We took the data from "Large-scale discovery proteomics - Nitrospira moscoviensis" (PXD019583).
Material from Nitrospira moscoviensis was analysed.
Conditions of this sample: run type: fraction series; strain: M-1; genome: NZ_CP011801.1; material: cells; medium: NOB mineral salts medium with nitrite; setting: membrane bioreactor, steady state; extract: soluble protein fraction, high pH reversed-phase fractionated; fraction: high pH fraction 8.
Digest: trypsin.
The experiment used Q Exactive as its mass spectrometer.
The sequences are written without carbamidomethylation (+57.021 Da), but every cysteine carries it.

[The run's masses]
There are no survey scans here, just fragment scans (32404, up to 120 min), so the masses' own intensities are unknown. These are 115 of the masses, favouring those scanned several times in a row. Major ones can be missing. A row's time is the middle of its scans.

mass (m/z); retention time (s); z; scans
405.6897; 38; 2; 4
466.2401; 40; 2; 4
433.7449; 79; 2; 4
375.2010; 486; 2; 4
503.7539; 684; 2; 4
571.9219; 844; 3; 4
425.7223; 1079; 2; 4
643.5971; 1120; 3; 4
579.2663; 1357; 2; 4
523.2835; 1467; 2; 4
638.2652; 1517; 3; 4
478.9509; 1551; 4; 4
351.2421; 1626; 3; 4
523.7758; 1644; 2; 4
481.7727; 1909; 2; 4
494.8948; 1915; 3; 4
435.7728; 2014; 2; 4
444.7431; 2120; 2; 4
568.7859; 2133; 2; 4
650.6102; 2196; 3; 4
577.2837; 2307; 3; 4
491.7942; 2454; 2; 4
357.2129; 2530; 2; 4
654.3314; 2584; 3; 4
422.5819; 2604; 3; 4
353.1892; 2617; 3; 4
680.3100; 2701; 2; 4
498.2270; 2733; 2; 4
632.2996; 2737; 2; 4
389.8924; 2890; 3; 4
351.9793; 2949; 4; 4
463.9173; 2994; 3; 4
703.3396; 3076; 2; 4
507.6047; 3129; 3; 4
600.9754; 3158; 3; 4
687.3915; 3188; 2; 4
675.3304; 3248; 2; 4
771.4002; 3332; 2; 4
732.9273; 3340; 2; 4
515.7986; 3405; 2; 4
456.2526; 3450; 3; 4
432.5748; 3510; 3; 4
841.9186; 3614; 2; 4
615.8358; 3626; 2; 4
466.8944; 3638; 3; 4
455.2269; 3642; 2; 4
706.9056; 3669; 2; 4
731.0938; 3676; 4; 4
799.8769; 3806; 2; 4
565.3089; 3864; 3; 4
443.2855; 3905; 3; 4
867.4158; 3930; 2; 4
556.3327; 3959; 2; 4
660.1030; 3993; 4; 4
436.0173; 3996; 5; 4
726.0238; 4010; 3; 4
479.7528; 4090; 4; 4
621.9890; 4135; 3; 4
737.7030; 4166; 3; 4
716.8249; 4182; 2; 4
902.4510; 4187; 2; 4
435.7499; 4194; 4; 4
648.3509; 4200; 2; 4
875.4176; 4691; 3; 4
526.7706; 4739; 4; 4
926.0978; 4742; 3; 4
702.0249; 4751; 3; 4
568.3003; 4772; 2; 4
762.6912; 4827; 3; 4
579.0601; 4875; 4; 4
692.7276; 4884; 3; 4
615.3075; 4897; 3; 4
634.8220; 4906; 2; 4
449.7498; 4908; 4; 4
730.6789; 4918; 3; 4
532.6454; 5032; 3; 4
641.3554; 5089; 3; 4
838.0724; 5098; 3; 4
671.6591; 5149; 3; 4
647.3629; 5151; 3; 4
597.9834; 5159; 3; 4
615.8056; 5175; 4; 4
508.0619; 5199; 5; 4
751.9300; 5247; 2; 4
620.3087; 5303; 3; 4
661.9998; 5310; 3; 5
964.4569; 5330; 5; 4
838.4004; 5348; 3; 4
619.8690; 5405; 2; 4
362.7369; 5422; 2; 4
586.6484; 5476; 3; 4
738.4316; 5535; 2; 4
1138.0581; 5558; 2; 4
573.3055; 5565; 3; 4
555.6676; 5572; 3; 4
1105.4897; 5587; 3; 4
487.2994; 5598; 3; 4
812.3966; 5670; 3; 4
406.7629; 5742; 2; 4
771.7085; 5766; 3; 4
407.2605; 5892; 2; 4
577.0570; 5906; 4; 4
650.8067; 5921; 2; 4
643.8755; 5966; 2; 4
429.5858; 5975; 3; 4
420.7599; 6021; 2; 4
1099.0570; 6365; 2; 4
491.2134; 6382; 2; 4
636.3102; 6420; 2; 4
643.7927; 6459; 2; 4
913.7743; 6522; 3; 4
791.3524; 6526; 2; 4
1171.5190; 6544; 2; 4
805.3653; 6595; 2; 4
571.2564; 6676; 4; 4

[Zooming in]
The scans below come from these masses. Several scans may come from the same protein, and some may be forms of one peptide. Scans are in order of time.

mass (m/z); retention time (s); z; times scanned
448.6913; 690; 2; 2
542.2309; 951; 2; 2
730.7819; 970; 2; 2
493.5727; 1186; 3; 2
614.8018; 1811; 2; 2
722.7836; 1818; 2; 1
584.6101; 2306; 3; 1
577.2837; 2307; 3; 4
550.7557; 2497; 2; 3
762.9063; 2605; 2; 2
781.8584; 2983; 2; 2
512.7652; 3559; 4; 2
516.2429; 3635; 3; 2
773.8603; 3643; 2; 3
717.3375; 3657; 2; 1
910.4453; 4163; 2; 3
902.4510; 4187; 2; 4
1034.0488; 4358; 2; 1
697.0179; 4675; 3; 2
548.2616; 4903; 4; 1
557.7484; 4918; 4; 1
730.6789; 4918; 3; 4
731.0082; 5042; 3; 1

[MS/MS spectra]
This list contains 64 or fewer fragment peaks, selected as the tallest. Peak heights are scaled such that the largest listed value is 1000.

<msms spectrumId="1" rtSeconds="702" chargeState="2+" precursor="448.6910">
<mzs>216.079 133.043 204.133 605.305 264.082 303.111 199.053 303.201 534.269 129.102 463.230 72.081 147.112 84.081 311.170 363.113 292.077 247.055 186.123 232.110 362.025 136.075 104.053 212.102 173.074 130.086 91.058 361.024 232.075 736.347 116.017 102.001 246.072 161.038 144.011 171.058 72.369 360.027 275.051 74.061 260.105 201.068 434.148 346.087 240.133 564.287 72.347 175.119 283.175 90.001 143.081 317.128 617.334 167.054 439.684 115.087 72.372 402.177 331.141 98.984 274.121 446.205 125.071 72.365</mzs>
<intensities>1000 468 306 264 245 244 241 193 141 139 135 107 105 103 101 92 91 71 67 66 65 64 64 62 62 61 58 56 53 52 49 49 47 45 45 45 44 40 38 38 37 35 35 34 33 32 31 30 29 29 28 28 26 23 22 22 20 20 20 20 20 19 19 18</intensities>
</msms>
Proposed peptides:
- CMAACVGK (confidence 99%)
Source protein: Putative Nitrite oxidoreductase, beta subunit (NITMOv2_4533, A0A0K2GJX9)
Peaks accounted for:
* 147.11 = y1
* 204.13 = y2
* 303.20 = y3
* 463.23 = y4
* 534.27 = y5
* 605.31 = y6
* 736.35 = y7
* 292.08 = b2
* 363.11 = b3
* 434.15 = b4
* 129.10 = y1-H2O
* 130.09 = y1-NH3
* 186.12 = y2-H2O
* 446.21 = y4-NH3
* 133.04 = a1
* 264.08 = a2
* 439.68 = precursor-H2O++
* 115.09 = int(AA-CO)
* 143.08 = int(AA)
* 232.08 = int(AC)
* 232.11 = int(CV-CO)
* 260.11 = int(CV)
* 274.12 = int(MAA)
* 303.11 = int(AAC)
* 317.13 = int(CVG)
* 331.14 = int(ACV)
* 402.18 = int(AACV)
* 72.08 = immonium V
* 84.08 = immonium K-NH3
* 104.05 = immonium M

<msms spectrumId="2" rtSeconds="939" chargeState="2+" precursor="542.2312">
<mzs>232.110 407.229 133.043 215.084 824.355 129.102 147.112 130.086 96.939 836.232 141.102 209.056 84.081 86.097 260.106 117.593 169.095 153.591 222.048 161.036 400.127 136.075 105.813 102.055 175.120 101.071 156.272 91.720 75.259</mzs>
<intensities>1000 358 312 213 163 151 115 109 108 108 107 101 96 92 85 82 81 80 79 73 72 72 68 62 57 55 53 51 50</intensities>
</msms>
Proposed peptides:
- CVEQCPYK (confidence 90%)
Source protein: Putative Nitrite oxidoreductase, beta subunit (NITMOv2_4533, A0A0K2GJX9)
Peaks accounted for:
* 147.11 = y1
* 407.23 = y3
* 824.36 = y6
* 260.11 = b2
* 129.10 = y1-H2O
* 130.09 = y1-NH3
* 133.04 = a1
* 232.11 = a2
* 84.08 = immonium K-NH3
* 101.07 = immonium Q
* 102.06 = immonium E
* 136.08 = immonium Y

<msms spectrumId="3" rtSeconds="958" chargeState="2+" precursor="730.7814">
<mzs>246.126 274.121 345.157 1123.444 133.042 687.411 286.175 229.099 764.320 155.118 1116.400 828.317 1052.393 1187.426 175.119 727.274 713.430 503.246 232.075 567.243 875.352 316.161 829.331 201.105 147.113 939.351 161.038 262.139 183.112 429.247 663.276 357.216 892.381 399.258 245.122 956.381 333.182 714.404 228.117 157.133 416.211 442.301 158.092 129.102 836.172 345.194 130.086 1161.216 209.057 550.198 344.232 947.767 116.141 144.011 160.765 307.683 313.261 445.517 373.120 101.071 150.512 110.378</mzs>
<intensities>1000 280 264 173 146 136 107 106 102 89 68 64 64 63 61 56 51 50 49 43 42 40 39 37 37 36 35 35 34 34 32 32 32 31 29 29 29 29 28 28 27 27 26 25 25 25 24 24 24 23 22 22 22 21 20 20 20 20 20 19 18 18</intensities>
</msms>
Proposed peptides:
- CLACQTCSM(ox)ADK (confidence 99%)
Source protein: Putative Nitrite oxidoreductase, beta subunit (NITMOv2_4533, A0A0K2GJX9)
Peaks accounted for:
* 147.11 = y1
* 262.14 = y2
* 333.18 = y3
* 567.24 = y5
* 727.27 = y6
* 828.32 = y7
* 956.38 = y8
* 1116.40 = y9
* 274.12 = b2
* 345.16 = b3
* 129.10 = y1-H2O
* 130.09 = y1-NH3
* 416.21 = y4-CH4SO
* 503.25 = y5-CH4SO
* 663.28 = y6-CH4SO
* 764.32 = y7-CH4SO
* 892.38 = y8-CH4SO
* 939.35 = y8-NH3
* 550.20 = y9-NH3++
* 1123.44 = y10-CH4SO
* 133.04 = a1
* 246.13 = a2
* 232.08 = int(AC)
* 101.07 = immonium Q

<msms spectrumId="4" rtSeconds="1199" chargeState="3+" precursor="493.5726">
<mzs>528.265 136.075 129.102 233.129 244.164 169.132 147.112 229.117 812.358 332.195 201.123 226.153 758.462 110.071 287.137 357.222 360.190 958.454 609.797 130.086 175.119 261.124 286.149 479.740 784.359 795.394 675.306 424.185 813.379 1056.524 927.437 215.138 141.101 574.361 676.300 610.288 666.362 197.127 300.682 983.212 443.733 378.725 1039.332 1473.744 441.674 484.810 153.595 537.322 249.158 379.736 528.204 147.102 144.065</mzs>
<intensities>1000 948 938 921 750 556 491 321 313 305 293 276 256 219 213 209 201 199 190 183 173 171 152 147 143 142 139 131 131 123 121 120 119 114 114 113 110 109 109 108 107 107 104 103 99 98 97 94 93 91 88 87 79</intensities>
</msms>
Proposed peptides:
- M(ox)LYPYEERHPK (confidence 99%)
Source protein: Putative Nitrite oxidoreductase, beta subunit (NITMOv2_4533, A0A0K2GJX9)
Peaks accounted for:
* 147.11 = y1
* 244.16 = y2
* 537.32 = y4
* 666.36 = y5
* 795.39 = y6
* 958.45 = y7
* 479.74 = y7++
* 528.27 = y8++
* 609.80 = y9++
* 261.12 = b2
* 424.19 = b3
* 129.10 = y1-H2O
* 130.09 = y1-NH3
* 226.15 = y2-H2O
* 197.13 = b2-CH4SO
* 360.19 = b3-CH4SO
* 233.13 = a2
* 286.15 = int(ER)
* 675.31 = int(PYEER)
* 110.07 = immonium H
* 136.08 = immonium Y

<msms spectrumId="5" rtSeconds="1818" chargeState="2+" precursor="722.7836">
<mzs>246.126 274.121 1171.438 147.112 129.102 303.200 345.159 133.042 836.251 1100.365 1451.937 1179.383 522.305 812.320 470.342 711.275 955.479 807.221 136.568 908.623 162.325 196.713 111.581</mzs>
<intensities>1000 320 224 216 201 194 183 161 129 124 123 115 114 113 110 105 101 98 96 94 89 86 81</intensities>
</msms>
Relative to scan 3, the neutral mass is about 16.00 Da lighter. Recurring here: that scan's b2, b3 and y1. Moved by the same mass: scan 3's y6 to 711.28, y7 to 812.32.
Proposed peptides:
- CLACQTCSMADK (confidence 90%)
Source protein: Putative Nitrite oxidoreductase, beta subunit (NITMOv2_4533, A0A0K2GJX9)
Peaks accounted for:
* 147.11 = y1
* 711.28 = y6
* 812.32 = y7
* 1171.44 = y10
* 274.12 = b2
* 345.16 = b3
* 129.10 = y1-H2O
* 133.04 = a1
* 246.13 = a2

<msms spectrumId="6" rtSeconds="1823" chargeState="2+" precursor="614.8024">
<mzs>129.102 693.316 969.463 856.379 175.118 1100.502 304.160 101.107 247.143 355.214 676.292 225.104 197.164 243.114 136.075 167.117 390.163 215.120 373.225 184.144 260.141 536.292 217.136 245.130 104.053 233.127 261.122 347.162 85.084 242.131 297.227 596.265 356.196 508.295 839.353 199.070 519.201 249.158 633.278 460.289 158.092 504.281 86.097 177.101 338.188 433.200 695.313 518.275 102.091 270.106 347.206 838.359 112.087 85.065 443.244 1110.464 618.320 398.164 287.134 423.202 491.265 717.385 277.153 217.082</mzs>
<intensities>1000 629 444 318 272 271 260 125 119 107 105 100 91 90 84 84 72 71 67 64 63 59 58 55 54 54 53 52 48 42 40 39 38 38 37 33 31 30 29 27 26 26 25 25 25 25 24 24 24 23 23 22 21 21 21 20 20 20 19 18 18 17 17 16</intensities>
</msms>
Proposed peptides:
- KMLYPYEER (confidence 99%)
Source protein: Putative Nitrite oxidoreductase, beta subunit (NITMOv2_4533, A0A0K2GJX9)
Peaks accounted for:
* 175.12 = y1
* 304.16 = y2
* 433.20 = y3
* 596.27 = y4
* 693.32 = y5
* 347.16 = y5++
* 856.38 = y6
* 969.46 = y7
* 1100.50 = y8
* 260.14 = b2
* 373.23 = b3
* 536.29 = b4
* 158.09 = y1-NH3
* 287.13 = y2-NH3
* 676.29 = y5-NH3
* 839.35 = y6-NH3
* 242.13 = b2-H2O
* 243.11 = b2-NH3
* 355.21 = b3-H2O
* 356.20 = b3-NH3
* 518.28 = b4-H2O
* 101.11 = a1
* 508.30 = a4
* 217.14 = int(ML-CO)
* 233.13 = int(YP-CO)
* 245.13 = int(ML)
* 249.16 = int(LY-CO)
* 261.12 = int(YP)
* 277.15 = int(LY)
* 390.16 = int(PYE)
* 86.10 = immonium L/I
* 104.05 = immonium M
* 112.09 = immonium R-NH3
* 136.08 = immonium Y

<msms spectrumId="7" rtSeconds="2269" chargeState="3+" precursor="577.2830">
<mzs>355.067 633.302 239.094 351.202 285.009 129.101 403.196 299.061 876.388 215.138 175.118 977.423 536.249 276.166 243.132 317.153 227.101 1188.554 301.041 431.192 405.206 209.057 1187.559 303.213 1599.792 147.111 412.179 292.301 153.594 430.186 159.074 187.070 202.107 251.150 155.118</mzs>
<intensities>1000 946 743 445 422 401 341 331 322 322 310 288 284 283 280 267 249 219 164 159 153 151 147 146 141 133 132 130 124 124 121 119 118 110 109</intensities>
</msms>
Proposed peptides:
- IEGKDPLTGGEPMETR (confidence 99%)
Source protein: Putative Nitrite oxidoreductase, beta subunit (NITMOv2_4533, A0A0K2GJX9)
Peaks accounted for:
* 175.12 = y1
* 276.17 = y2
* 405.21 = y3
* 536.25 = y4
* 633.30 = y5
* 317.15 = y5++
* 876.39 = y8
* 977.42 = y9
* 1187.56 = y11
* 243.13 = b2
* 430.19 = y8-NH3++
* 215.14 = a2

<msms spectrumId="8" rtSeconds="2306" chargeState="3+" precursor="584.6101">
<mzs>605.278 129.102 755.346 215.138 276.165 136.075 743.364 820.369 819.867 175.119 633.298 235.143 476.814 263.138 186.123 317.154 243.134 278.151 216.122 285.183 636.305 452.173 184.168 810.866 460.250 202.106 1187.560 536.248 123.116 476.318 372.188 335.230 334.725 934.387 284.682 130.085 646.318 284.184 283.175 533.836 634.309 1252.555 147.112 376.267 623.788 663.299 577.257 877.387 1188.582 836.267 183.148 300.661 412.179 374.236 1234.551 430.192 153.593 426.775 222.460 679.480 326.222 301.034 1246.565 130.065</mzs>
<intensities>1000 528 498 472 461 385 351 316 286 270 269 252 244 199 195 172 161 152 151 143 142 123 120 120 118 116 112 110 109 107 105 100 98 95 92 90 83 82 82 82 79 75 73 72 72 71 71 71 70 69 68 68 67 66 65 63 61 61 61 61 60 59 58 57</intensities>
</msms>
Proposed peptides:
- IEGKDPLTGGEPMETR, carrying a sodium ion in place of a proton (+21.982 Da) at an undetermined site (confidence 40%)
- something unlisted (confidence 60%)
Source protein: Putative Nitrite oxidoreductase, beta subunit (NITMOv2_4533, A0A0K2GJX9), if the peptide is right
Peaks accounted for:
* 175.12 = y1
* 276.17 = y2
* 536.25 = y4
* 633.30 = y5
* 317.15 = y5++
* 605.28 = y11++
* 755.35 = y14++
* 819.87 = y15++
* 243.13 = b2
* 810.87 = y15-H2O++
* 263.14 = b5-H2O++
* 215.14 = a2
* 186.12 = int(GK)
* 430.19 = int(EGKD)
* 577.26 = int(PLTGGE(na))
* 820.37 = y15++ 13C

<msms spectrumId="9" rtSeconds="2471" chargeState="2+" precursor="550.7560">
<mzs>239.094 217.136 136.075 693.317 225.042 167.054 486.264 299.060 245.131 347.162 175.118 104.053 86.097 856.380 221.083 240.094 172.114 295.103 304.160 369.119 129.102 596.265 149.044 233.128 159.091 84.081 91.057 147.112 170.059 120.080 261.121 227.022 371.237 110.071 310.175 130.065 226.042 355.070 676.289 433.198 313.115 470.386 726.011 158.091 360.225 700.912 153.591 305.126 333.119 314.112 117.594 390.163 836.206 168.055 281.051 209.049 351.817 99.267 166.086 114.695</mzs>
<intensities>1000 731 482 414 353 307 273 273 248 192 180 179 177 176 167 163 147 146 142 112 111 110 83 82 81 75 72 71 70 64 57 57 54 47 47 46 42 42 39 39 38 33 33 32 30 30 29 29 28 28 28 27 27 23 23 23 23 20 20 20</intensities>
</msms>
Relative to scan 6, the neutral mass is about 128.09 Da lighter. The peaks in common include scan 6's y1, y2, y3, y4, y5, y5++ and y6. Moved by the same mass: scan 6's b3 to 245.13 (b2 here).
Proposed peptides:
- MLYPYEER (confidence 99%)
Source protein: Putative Nitrite oxidoreductase, beta subunit (NITMOv2_4533, A0A0K2GJX9)
Peaks accounted for:
* 175.12 = y1
* 304.16 = y2
* 433.20 = y3
* 596.27 = y4
* 693.32 = y5
* 347.16 = y5++
* 856.38 = y6
* 245.13 = b2
* 158.09 = y1-NH3
* 676.29 = y5-NH3
* 217.14 = a2
* 233.13 = int(YP-CO)
* 261.12 = int(YP)
* 390.16 = int(PYE)
* 86.10 = immonium L/I
* 104.05 = immonium M
* 136.08 = immonium Y

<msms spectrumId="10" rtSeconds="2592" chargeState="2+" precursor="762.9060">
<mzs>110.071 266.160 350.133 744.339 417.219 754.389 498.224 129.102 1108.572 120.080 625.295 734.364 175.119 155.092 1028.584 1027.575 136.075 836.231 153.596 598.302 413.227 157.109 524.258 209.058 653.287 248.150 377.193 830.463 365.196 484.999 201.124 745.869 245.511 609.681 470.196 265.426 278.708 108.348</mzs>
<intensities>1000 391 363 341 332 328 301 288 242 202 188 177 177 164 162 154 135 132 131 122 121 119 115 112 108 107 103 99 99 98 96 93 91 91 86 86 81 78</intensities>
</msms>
Proposed peptides:
- RPEDGIVLIDQNR (confidence 90%)
Source protein: Putative Nitrite oxidoreductase, beta subunit (NITMOv2_4533, A0A0K2GJX9)
Peaks accounted for:
* 175.12 = y1
* 417.22 = y3
* 1027.58 = y9
* 498.22 = b4
* 157.11 = y1-H2O
* 365.20 = b3-H2O
* 754.39 = precursor-NH3++
* 1028.58 = y9 13C

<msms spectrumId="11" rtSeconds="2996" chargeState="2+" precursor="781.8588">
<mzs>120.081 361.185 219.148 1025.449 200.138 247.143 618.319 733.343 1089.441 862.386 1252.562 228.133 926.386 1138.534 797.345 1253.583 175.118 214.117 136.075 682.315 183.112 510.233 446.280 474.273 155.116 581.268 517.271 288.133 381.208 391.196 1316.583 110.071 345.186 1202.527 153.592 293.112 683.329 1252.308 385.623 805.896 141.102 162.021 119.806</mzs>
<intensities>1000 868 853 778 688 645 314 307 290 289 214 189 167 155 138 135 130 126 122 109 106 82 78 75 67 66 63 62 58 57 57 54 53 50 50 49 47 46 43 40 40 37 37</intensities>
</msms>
Proposed peptides:
- FVNIYEDTATSM(ox)R (confidence 99%)
Source protein: Putative Nitrite oxidoreductase, beta subunit (NITMOv2_4533, A0A0K2GJX9)
Peaks accounted for:
* 175.12 = y1
* 510.23 = y4
* 581.27 = y5
* 682.32 = y6
* 797.35 = y7
* 926.39 = y8
* 1089.44 = y9
* 1202.53 = y10
* 1316.58 = y11
* 247.14 = b2
* 361.19 = b3
* 474.27 = b4
* 345.19 = y3-CH4SO
* 517.27 = y5-CH4SO
* 618.32 = y6-CH4SO
* 733.34 = y7-CH4SO
* 862.39 = y8-CH4SO
* 1025.45 = y9-CH4SO
* 1138.53 = y10-CH4SO
* 219.15 = a2
* 200.14 = int(NI-CO)
* 214.12 = int(VN)
* 228.13 = int(NI)
* 293.11 = int(YE)
* 391.20 = int(NIY)
* 120.08 = immonium F
* 136.08 = immonium Y

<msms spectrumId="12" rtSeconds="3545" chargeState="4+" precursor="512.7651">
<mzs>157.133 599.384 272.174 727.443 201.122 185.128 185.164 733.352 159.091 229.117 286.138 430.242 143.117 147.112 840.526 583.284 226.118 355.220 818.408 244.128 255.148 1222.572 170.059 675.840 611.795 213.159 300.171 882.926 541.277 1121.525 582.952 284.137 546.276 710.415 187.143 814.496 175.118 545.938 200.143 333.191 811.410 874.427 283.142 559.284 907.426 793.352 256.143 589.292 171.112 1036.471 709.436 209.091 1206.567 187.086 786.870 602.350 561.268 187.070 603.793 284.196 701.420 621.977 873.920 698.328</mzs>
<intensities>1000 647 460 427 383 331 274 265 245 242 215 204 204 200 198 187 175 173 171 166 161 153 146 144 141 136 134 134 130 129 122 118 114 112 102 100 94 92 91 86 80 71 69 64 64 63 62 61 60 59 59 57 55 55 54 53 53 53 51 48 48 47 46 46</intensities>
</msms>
Proposed peptides:
- ALVEGIDKTGFSRDEPWK (confidence 99%)
Source protein: Putative Nitrite oxidoreductase, beta subunit (NITMOv2_4533, A0A0K2GJX9)
Peaks accounted for:
* 147.11 = y1
* 333.19 = y2
* 430.24 = y3
* 559.28 = y4
* 1121.53 = y9
* 561.27 = y9++
* 1222.57 = y10
* 611.80 = y10++
* 675.84 = y11++
* 733.35 = y12++
* 818.41 = y14++
* 545.94 = y14+++
* 882.93 = y15++
* 621.98 = y16+++
* 185.13 = b2
* 284.20 = b3
* 541.28 = y4-H2O
* 873.92 = y15-H2O++
* 157.13 = a2
* 286.14 = int(VEG)
* 159.09 = immonium W
* 546.28 = y14+++ 13C
* 874.43 = y15-H2O++ 13C

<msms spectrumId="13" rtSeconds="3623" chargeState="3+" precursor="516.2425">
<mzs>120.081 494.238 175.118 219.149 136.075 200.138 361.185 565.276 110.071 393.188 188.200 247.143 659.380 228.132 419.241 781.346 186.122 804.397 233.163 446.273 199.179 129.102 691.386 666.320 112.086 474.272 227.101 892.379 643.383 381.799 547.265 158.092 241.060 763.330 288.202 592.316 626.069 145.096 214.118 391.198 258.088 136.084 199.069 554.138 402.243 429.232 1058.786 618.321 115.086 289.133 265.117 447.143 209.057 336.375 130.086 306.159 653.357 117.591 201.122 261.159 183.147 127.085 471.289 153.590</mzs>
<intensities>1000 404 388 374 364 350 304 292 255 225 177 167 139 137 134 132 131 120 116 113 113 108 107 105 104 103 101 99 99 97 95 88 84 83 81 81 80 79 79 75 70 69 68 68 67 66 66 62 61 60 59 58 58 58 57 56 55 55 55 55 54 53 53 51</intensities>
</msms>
Against scan 11, the neutral mass is about 16.00 Da lighter. Recurring here: that scan's b2, b3, b4 and y1. Shifted by that mass: that scan's y4 to 494.24, y5 to 565.28, y6 to 666.32, y7 to 781.35.
Proposed peptides:
- FVNIYEDTATSMR (confidence 99%)
Source protein: Putative Nitrite oxidoreductase, beta subunit (NITMOv2_4533, A0A0K2GJX9)
Peaks accounted for:
* 175.12 = y1
* 306.16 = y2
* 393.19 = y3
* 494.24 = y4
* 565.28 = y5
* 666.32 = y6
* 781.35 = y7
* 247.14 = b2
* 361.19 = b3
* 474.27 = b4
* 158.09 = y1-NH3
* 289.13 = y2-NH3
* 547.27 = y5-H2O
* 763.33 = y7-H2O
* 892.38 = y8-H2O
* 219.15 = a2
* 446.27 = a4
* 186.12 = int(VN-CO)
* 200.14 = int(NI-CO)
* 214.12 = int(VN)
* 228.13 = int(NI)
* 391.20 = int(NIY)
* 112.09 = immonium R-NH3
* 120.08 = immonium F
* 136.08 = immonium Y

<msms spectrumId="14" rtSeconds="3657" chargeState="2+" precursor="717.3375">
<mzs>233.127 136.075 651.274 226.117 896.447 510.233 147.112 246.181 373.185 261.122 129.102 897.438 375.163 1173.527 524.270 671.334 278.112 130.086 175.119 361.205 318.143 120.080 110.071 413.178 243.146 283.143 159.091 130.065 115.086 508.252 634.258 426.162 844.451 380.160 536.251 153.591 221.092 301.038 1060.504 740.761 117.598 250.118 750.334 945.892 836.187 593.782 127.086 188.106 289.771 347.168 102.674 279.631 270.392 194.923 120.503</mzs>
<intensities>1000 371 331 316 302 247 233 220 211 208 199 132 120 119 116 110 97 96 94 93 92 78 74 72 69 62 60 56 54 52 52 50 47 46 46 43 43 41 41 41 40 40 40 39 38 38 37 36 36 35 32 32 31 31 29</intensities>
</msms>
Proposed peptides:
- PYGGYPQFYDVK (confidence 99%)
Source protein: Putative Nitrite oxidoreductase, beta subunit (NITMOv2_4533, A0A0K2GJX9)
Peaks accounted for:
* 147.11 = y1
* 246.18 = y2
* 361.21 = y3
* 524.27 = y4
* 671.33 = y5
* 896.45 = y7
* 261.12 = b2
* 318.14 = b3
* 375.16 = b4
* 129.10 = y1-H2O
* 130.09 = y1-NH3
* 233.13 = a2
* 347.17 = a4
* 221.09 = int(YG)
* 226.12 = int(PQ)
* 278.11 = int(YGG)
* 373.19 = int(PQF)
* 426.16 = int(FYD)
* 536.25 = int(YPQF)
* 651.27 = int(PQFYD)
* 120.08 = immonium F
* 136.08 = immonium Y

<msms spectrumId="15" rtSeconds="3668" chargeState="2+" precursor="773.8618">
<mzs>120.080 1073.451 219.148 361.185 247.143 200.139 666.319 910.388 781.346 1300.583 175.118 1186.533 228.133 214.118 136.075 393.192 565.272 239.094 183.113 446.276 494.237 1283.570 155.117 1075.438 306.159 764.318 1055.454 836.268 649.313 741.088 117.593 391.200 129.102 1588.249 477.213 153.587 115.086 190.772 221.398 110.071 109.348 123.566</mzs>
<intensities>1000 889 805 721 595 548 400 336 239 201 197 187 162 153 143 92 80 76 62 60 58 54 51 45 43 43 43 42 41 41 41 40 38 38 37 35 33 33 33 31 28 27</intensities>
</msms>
Same neutral mass as scan 13, at another charge. Recurring here: scan 13's b3, y1, y2, y3, y4, y5, y6 and y7.
Proposed peptides:
- FVNIYEDTATSMR (confidence 99%)
Source protein: Putative Nitrite oxidoreductase, beta subunit (NITMOv2_4533, A0A0K2GJX9)
Peaks accounted for:
* 175.12 = y1
* 306.16 = y2
* 393.19 = y3
* 494.24 = y4
* 565.27 = y5
* 666.32 = y6
* 781.35 = y7
* 910.39 = y8
* 1073.45 = y9
* 1186.53 = y10
* 1300.58 = y11
* 247.14 = b2
* 361.19 = b3
* 477.21 = y4-NH3
* 764.32 = y7-NH3
* 219.15 = a2
* 200.14 = int(NI-CO)
* 214.12 = int(VN)
* 228.13 = int(NI)
* 120.08 = immonium F
* 136.08 = immonium Y

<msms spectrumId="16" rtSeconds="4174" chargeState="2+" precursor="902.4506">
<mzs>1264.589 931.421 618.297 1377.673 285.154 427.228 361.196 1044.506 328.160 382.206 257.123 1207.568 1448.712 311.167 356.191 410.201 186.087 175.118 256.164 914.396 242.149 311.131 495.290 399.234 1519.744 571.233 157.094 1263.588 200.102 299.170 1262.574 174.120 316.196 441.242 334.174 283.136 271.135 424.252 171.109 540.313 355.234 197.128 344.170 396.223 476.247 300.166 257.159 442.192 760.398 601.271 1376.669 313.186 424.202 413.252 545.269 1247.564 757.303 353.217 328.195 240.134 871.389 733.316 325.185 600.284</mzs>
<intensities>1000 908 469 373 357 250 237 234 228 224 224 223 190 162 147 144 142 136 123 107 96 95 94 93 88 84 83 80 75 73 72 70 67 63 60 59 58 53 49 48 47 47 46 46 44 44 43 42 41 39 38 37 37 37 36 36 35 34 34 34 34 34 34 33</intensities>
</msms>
Proposed peptides:
- VGQAAIGYIPTDQEWR (confidence 99%)
Source protein: Putative Nitrite oxidoreductase, beta subunit (NITMOv2_4533, A0A0K2GJX9)
Peaks accounted for:
* 175.12 = y1
* 361.20 = y2
* 618.30 = y4
* 733.32 = y5
* 931.42 = y7
* 1044.51 = y8
* 1207.57 = y9
* 1264.59 = y10
* 1377.67 = y11
* 1448.71 = y12
* 1519.74 = y13
* 157.09 = b2
* 285.15 = b3
* 356.19 = b4
* 427.23 = b5
* 540.31 = b6
* 760.40 = b8
* 344.17 = y2-NH3
* 600.28 = y4-H2O
* 601.27 = y4-NH3
* 914.40 = y7-NH3
* 1247.56 = y10-NH3
* 410.20 = b5-NH3
* 257.16 = a3
* 328.20 = a4
* 399.23 = a5
* 186.09 = int(GQ)
* 200.10 = int(QA)
* 242.15 = int(AIG)
* 256.16 = int(AAI)
* 257.12 = int(GQA)
* 313.19 = int(AAIG)
* 328.16 = int(GQAA)
* 334.17 = int(IGY)
* 442.19 = int(PTDQ)
* 571.23 = int(PTDQE)

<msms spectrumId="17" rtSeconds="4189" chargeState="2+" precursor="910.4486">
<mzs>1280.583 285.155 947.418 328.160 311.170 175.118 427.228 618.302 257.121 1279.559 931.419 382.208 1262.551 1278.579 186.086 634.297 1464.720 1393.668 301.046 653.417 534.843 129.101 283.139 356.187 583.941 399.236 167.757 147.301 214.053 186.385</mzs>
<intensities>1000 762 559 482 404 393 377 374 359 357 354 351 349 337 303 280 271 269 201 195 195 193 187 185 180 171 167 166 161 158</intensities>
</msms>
Proposed peptides:
- VGQAAIGYIPTDQEW(ox)R (confidence 35%)
- something unlisted (confidence 65%)
Source protein: Putative Nitrite oxidoreductase, beta subunit (NITMOv2_4533, A0A0K2GJX9), if the peptide is right
Peaks accounted for:
* 175.12 = y1
* 634.30 = y4
* 947.42 = y7
* 1280.58 = y10
* 1393.67 = y11
* 1464.72 = y12
* 285.16 = b3
* 356.19 = b4
* 427.23 = b5
* 129.10 = a2
* 399.24 = a5
* 186.09 = int(GQ)
* 257.12 = int(GQA)
* 328.16 = int(GQAA)

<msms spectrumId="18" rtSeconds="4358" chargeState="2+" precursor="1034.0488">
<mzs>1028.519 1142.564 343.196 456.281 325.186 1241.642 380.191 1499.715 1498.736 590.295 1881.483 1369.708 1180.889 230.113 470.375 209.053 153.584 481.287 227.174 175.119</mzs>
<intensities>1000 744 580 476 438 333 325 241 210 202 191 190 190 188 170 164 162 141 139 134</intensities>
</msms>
Proposed peptides:
- ITQLIEQVNPGGQVW(ox)NVR (confidence 70%)
- something unlisted (confidence 30%)
Source protein: Putative Nitrite oxidoreductase, beta subunit (NITMOv2_4533, A0A0K2GJX9), if the peptide is right
Peaks accounted for:
* 175.12 = y1
* 590.30 = y4
* 1028.52 = y9
* 1142.56 = y10
* 1241.64 = y11
* 1369.71 = y12
* 1498.74 = y13
* 343.20 = b3
* 456.28 = b4
* 325.19 = b3-H2O
* 227.17 = int(LI)
* 230.11 = int(TQ)

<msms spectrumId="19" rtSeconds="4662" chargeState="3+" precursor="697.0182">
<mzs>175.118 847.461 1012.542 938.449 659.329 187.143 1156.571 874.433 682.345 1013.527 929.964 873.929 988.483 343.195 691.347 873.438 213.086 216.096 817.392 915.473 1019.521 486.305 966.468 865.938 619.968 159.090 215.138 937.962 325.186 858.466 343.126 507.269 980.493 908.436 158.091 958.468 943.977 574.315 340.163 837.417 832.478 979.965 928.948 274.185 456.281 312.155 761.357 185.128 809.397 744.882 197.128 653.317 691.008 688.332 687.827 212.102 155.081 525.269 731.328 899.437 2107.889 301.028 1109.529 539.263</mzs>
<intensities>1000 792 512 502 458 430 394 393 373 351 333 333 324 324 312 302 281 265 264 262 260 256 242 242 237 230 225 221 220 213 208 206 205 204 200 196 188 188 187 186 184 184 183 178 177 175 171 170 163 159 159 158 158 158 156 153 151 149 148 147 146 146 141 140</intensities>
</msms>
Proposed peptides:
- ITQLIEQVNPGGQVWNVR and a calcium ion in place of two protons (+37.947 Da), position not fixed by the fragments (confidence 90%)
Source protein: Putative Nitrite oxidoreductase, beta subunit (NITMOv2_4533, A0A0K2GJX9)
Peaks accounted for:
* 175.12 = y1
* 274.19 = y2
* 574.32 = y4
* 858.47 = y7
* 915.47 = y8
* 1012.54 = y9
* 817.39 = y14++
* 873.93 = y15++
* 937.96 = y16++
* 988.48 = y17++
* 659.33 = y17+++
* 215.14 = b2
* 343.20 = b3
* 456.28 = b4
* 158.09 = y1-NH3
* 1109.53 = y10-NH3
* 928.95 = y16-H2O++
* 979.97 = y17-NH3++
* 197.13 = b2-H2O
* 325.19 = b3-H2O
* 1156.57 = b10-H2O
* 187.14 = a2
* 691.01 = precursor-H2O+++
* 691.35 = precursor-NH3+++
* 155.08 = int(PG)
* 212.10 = int(NP)
* 340.16 = int(PGGQ)
* 159.09 = immonium W
* 874.43 = y15++ 13C

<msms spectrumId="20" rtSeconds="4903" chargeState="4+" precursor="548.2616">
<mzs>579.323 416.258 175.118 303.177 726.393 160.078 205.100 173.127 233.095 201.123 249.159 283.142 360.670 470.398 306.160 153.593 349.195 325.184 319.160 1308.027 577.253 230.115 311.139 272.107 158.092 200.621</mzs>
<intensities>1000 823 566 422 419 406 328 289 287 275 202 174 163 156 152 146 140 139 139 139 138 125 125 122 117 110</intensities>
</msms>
Proposed peptides:
- MTGSSLPEHETFFFYLQR (confidence 90%)
Source protein: Putative Nitrite oxidoreductase, beta subunit (NITMOv2_4533, A0A0K2GJX9)
Peaks accounted for:
* 175.12 = y1
* 303.18 = y2
* 416.26 = y3
* 579.32 = y4
* 726.39 = y5
* 233.10 = b2
* 158.09 = y1-NH3
* 272.11 = b3-H2O
* 205.10 = a2
* 173.13 = int(SL-CO)
* 201.12 = int(SL)
* 283.14 = int(FY-CO)
* 311.14 = int(FY)

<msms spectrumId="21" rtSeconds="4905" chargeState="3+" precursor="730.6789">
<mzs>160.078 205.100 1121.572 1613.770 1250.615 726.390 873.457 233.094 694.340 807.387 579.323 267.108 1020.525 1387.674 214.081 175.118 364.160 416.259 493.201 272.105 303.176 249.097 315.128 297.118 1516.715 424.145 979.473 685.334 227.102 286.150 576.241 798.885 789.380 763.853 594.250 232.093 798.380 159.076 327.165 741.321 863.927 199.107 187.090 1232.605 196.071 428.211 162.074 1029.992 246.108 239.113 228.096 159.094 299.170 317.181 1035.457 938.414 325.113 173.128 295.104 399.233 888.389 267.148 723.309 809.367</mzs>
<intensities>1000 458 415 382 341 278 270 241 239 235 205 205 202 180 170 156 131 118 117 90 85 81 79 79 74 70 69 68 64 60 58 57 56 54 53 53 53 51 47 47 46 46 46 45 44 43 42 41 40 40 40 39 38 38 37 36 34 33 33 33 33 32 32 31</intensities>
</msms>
The same neutral mass as scan 20, at another charge and at about the same time. The peaks in common include scan 20's b2, y1, y2, y3, y4 and y5.
Proposed peptides:
- MTGSSLPEHETFFFYLQR (confidence 99%)
Source protein: Putative Nitrite oxidoreductase, beta subunit (NITMOv2_4533, A0A0K2GJX9)
Peaks accounted for:
* 175.12 = y1
* 303.18 = y2
* 416.26 = y3
* 579.32 = y4
* 726.39 = y5
* 873.46 = y6
* 1020.53 = y7
* 1121.57 = y8
* 1250.62 = y9
* 1387.67 = y10
* 694.34 = y10++
* 1516.72 = y11
* 1613.77 = y12
* 807.39 = y12++
* 863.93 = y13++
* 979.47 = y16++
* 1029.99 = y17++
* 233.09 = b2
* 286.15 = y2-NH3
* 399.23 = y3-NH3
* 1232.61 = y9-H2O
* 685.33 = y10-H2O++
* 798.38 = y12-H2O++
* 272.11 = b3-H2O
* 205.10 = a2
* 159.08 = int(TG)
* 199.11 = int(PE-CO)
* 214.08 = int(GSS-H2O)
* 227.10 = int(PE)
* 228.10 = int(TGS-H2O)
* 232.09 = int(GSS)
* 239.11 = int(EH-CO)
* 246.11 = int(TGS)
* 249.10 = int(EH-H2O)
* 267.11 = int(EH)
* 364.16 = int(PEH)
* 493.20 = int(PEHE)
* 594.25 = int(PEHET)
* 741.32 = int(PEHETF)
* 798.89 = y12-H2O++ 13C

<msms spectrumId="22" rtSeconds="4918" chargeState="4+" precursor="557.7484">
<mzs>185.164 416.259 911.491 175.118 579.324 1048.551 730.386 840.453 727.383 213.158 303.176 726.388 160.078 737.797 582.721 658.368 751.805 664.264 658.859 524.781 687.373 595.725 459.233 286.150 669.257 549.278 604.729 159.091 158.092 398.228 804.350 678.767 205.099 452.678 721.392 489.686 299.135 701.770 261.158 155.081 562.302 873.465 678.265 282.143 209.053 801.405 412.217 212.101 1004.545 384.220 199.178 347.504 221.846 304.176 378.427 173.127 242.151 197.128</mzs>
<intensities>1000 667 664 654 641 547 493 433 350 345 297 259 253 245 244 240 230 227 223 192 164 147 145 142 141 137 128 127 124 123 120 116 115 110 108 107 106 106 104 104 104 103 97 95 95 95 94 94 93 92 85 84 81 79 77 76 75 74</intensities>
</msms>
Proposed peptides:
- MTGSSLPEHETFFFYLQR with a calcium ion in place of two protons (+37.947 Da); the site is not settled (confidence 40%)
- something unlisted (confidence 60%)
Source protein: Putative Nitrite oxidoreductase, beta subunit (NITMOv2_4533, A0A0K2GJX9), if the peptide is right
Peaks accounted for:
* 175.12 = y1
* 303.18 = y2
* 416.26 = y3
* 579.32 = y4
* 726.39 = y5
* 873.47 = y6
* 489.69 = b9++
* 604.73 = b11++
* 678.27 = b12++
* 751.81 = b13++
* 158.09 = y1-NH3
* 286.15 = y2-NH3
* 562.30 = y4-NH3
* 595.73 = b11-H2O++
* 669.26 = b12-H2O++
* 205.10 = a2
* 678.77 = b12++ 13C

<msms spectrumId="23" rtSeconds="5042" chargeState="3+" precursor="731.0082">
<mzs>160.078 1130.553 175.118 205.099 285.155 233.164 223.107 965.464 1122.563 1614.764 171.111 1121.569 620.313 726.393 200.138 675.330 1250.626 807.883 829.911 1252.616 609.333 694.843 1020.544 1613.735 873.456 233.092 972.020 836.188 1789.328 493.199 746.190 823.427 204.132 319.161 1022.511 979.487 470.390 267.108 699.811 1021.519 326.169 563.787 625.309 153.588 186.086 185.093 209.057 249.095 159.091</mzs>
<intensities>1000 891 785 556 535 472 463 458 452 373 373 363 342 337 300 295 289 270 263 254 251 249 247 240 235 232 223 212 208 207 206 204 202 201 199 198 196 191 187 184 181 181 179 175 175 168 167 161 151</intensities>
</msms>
Proposed peptides: no reliable match

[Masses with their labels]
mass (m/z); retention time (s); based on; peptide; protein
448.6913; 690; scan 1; CMAACVGK; Putative Nitrite oxidoreductase, beta subunit (A0A0K2GJX9)
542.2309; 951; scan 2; CVEQCPYK; Putative Nitrite oxidoreductase, beta subunit (A0A0K2GJX9)
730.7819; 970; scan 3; CLACQTCSM(ox)ADK; Putative Nitrite oxidoreductase, beta subunit (A0A0K2GJX9)
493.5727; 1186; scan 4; M(ox)LYPYEERHPK; Putative Nitrite oxidoreductase, beta subunit (A0A0K2GJX9)
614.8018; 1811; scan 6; KMLYPYEER; Putative Nitrite oxidoreductase, beta subunit (A0A0K2GJX9)
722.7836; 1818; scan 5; CLACQTCSMADK; Putative Nitrite oxidoreductase, beta subunit (A0A0K2GJX9)
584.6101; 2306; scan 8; IEGKDPLTGGEPMETR, carrying a sodium ion in place of a proton (+21.982 Da) at an undetermined site (only a guess); Putative Nitrite oxidoreductase, beta subunit (A0A0K2GJX9), if the peptide is right
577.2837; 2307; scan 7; IEGKDPLTGGEPMETR; Putative Nitrite oxidoreductase, beta subunit (A0A0K2GJX9)
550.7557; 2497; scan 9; MLYPYEER; Putative Nitrite oxidoreductase, beta subunit (A0A0K2GJX9)
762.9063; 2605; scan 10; RPEDGIVLIDQNR; Putative Nitrite oxidoreductase, beta subunit (A0A0K2GJX9)
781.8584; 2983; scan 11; FVNIYEDTATSM(ox)R; Putative Nitrite oxidoreductase, beta subunit (A0A0K2GJX9)
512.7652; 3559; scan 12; ALVEGIDKTGFSRDEPWK; Putative Nitrite oxidoreductase, beta subunit (A0A0K2GJX9)
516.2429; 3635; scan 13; FVNIYEDTATSMR; Putative Nitrite oxidoreductase, beta subunit (A0A0K2GJX9)
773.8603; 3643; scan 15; FVNIYEDTATSMR; Putative Nitrite oxidoreductase, beta subunit (A0A0K2GJX9)
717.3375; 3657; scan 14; PYGGYPQFYDVK; Putative Nitrite oxidoreductase, beta subunit (A0A0K2GJX9)
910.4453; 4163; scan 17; VGQAAIGYIPTDQEW(ox)R (only a guess); Putative Nitrite oxidoreductase, beta subunit (A0A0K2GJX9), if the peptide is right
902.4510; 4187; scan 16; VGQAAIGYIPTDQEWR; Putative Nitrite oxidoreductase, beta subunit (A0A0K2GJX9)
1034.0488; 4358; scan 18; ITQLIEQVNPGGQVW(ox)NVR (uncertain); Putative Nitrite oxidoreductase, beta subunit (A0A0K2GJX9), if the peptide is right
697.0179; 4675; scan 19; ITQLIEQVNPGGQVWNVR, carrying a calcium ion in place of two protons (+37.947 Da) at an undetermined site; Putative Nitrite oxidoreductase, beta subunit (A0A0K2GJX9)
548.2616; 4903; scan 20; MTGSSLPEHETFFFYLQR; Putative Nitrite oxidoreductase, beta subunit (A0A0K2GJX9)
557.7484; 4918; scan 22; MTGSSLPEHETFFFYLQR plus a calcium ion in place of two protons (+37.947 Da), site not determined (only a guess); Putative Nitrite oxidoreductase, beta subunit (A0A0K2GJX9), if the peptide is right
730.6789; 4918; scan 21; MTGSSLPEHETFFFYLQR; Putative Nitrite oxidoreductase, beta subunit (A0A0K2GJX9)
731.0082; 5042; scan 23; unknown; -

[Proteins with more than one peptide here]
- Scans 1, 2, 3, 4, 5, 6, 7, 9, 10, 11, 12, 13, 14, 15, 16, 19, 20 and 21: 14 peptides of Putative Nitrite oxidoreductase, beta subunit (NITMOv2_4533, A0A0K2GJX9). These scans cover residues 12-23, 35-46, 67-96, 120-184, 206-218, 225-232 and 253-276 of its 429 residues. Scans 8, 17, 18 and 22 may belong here too.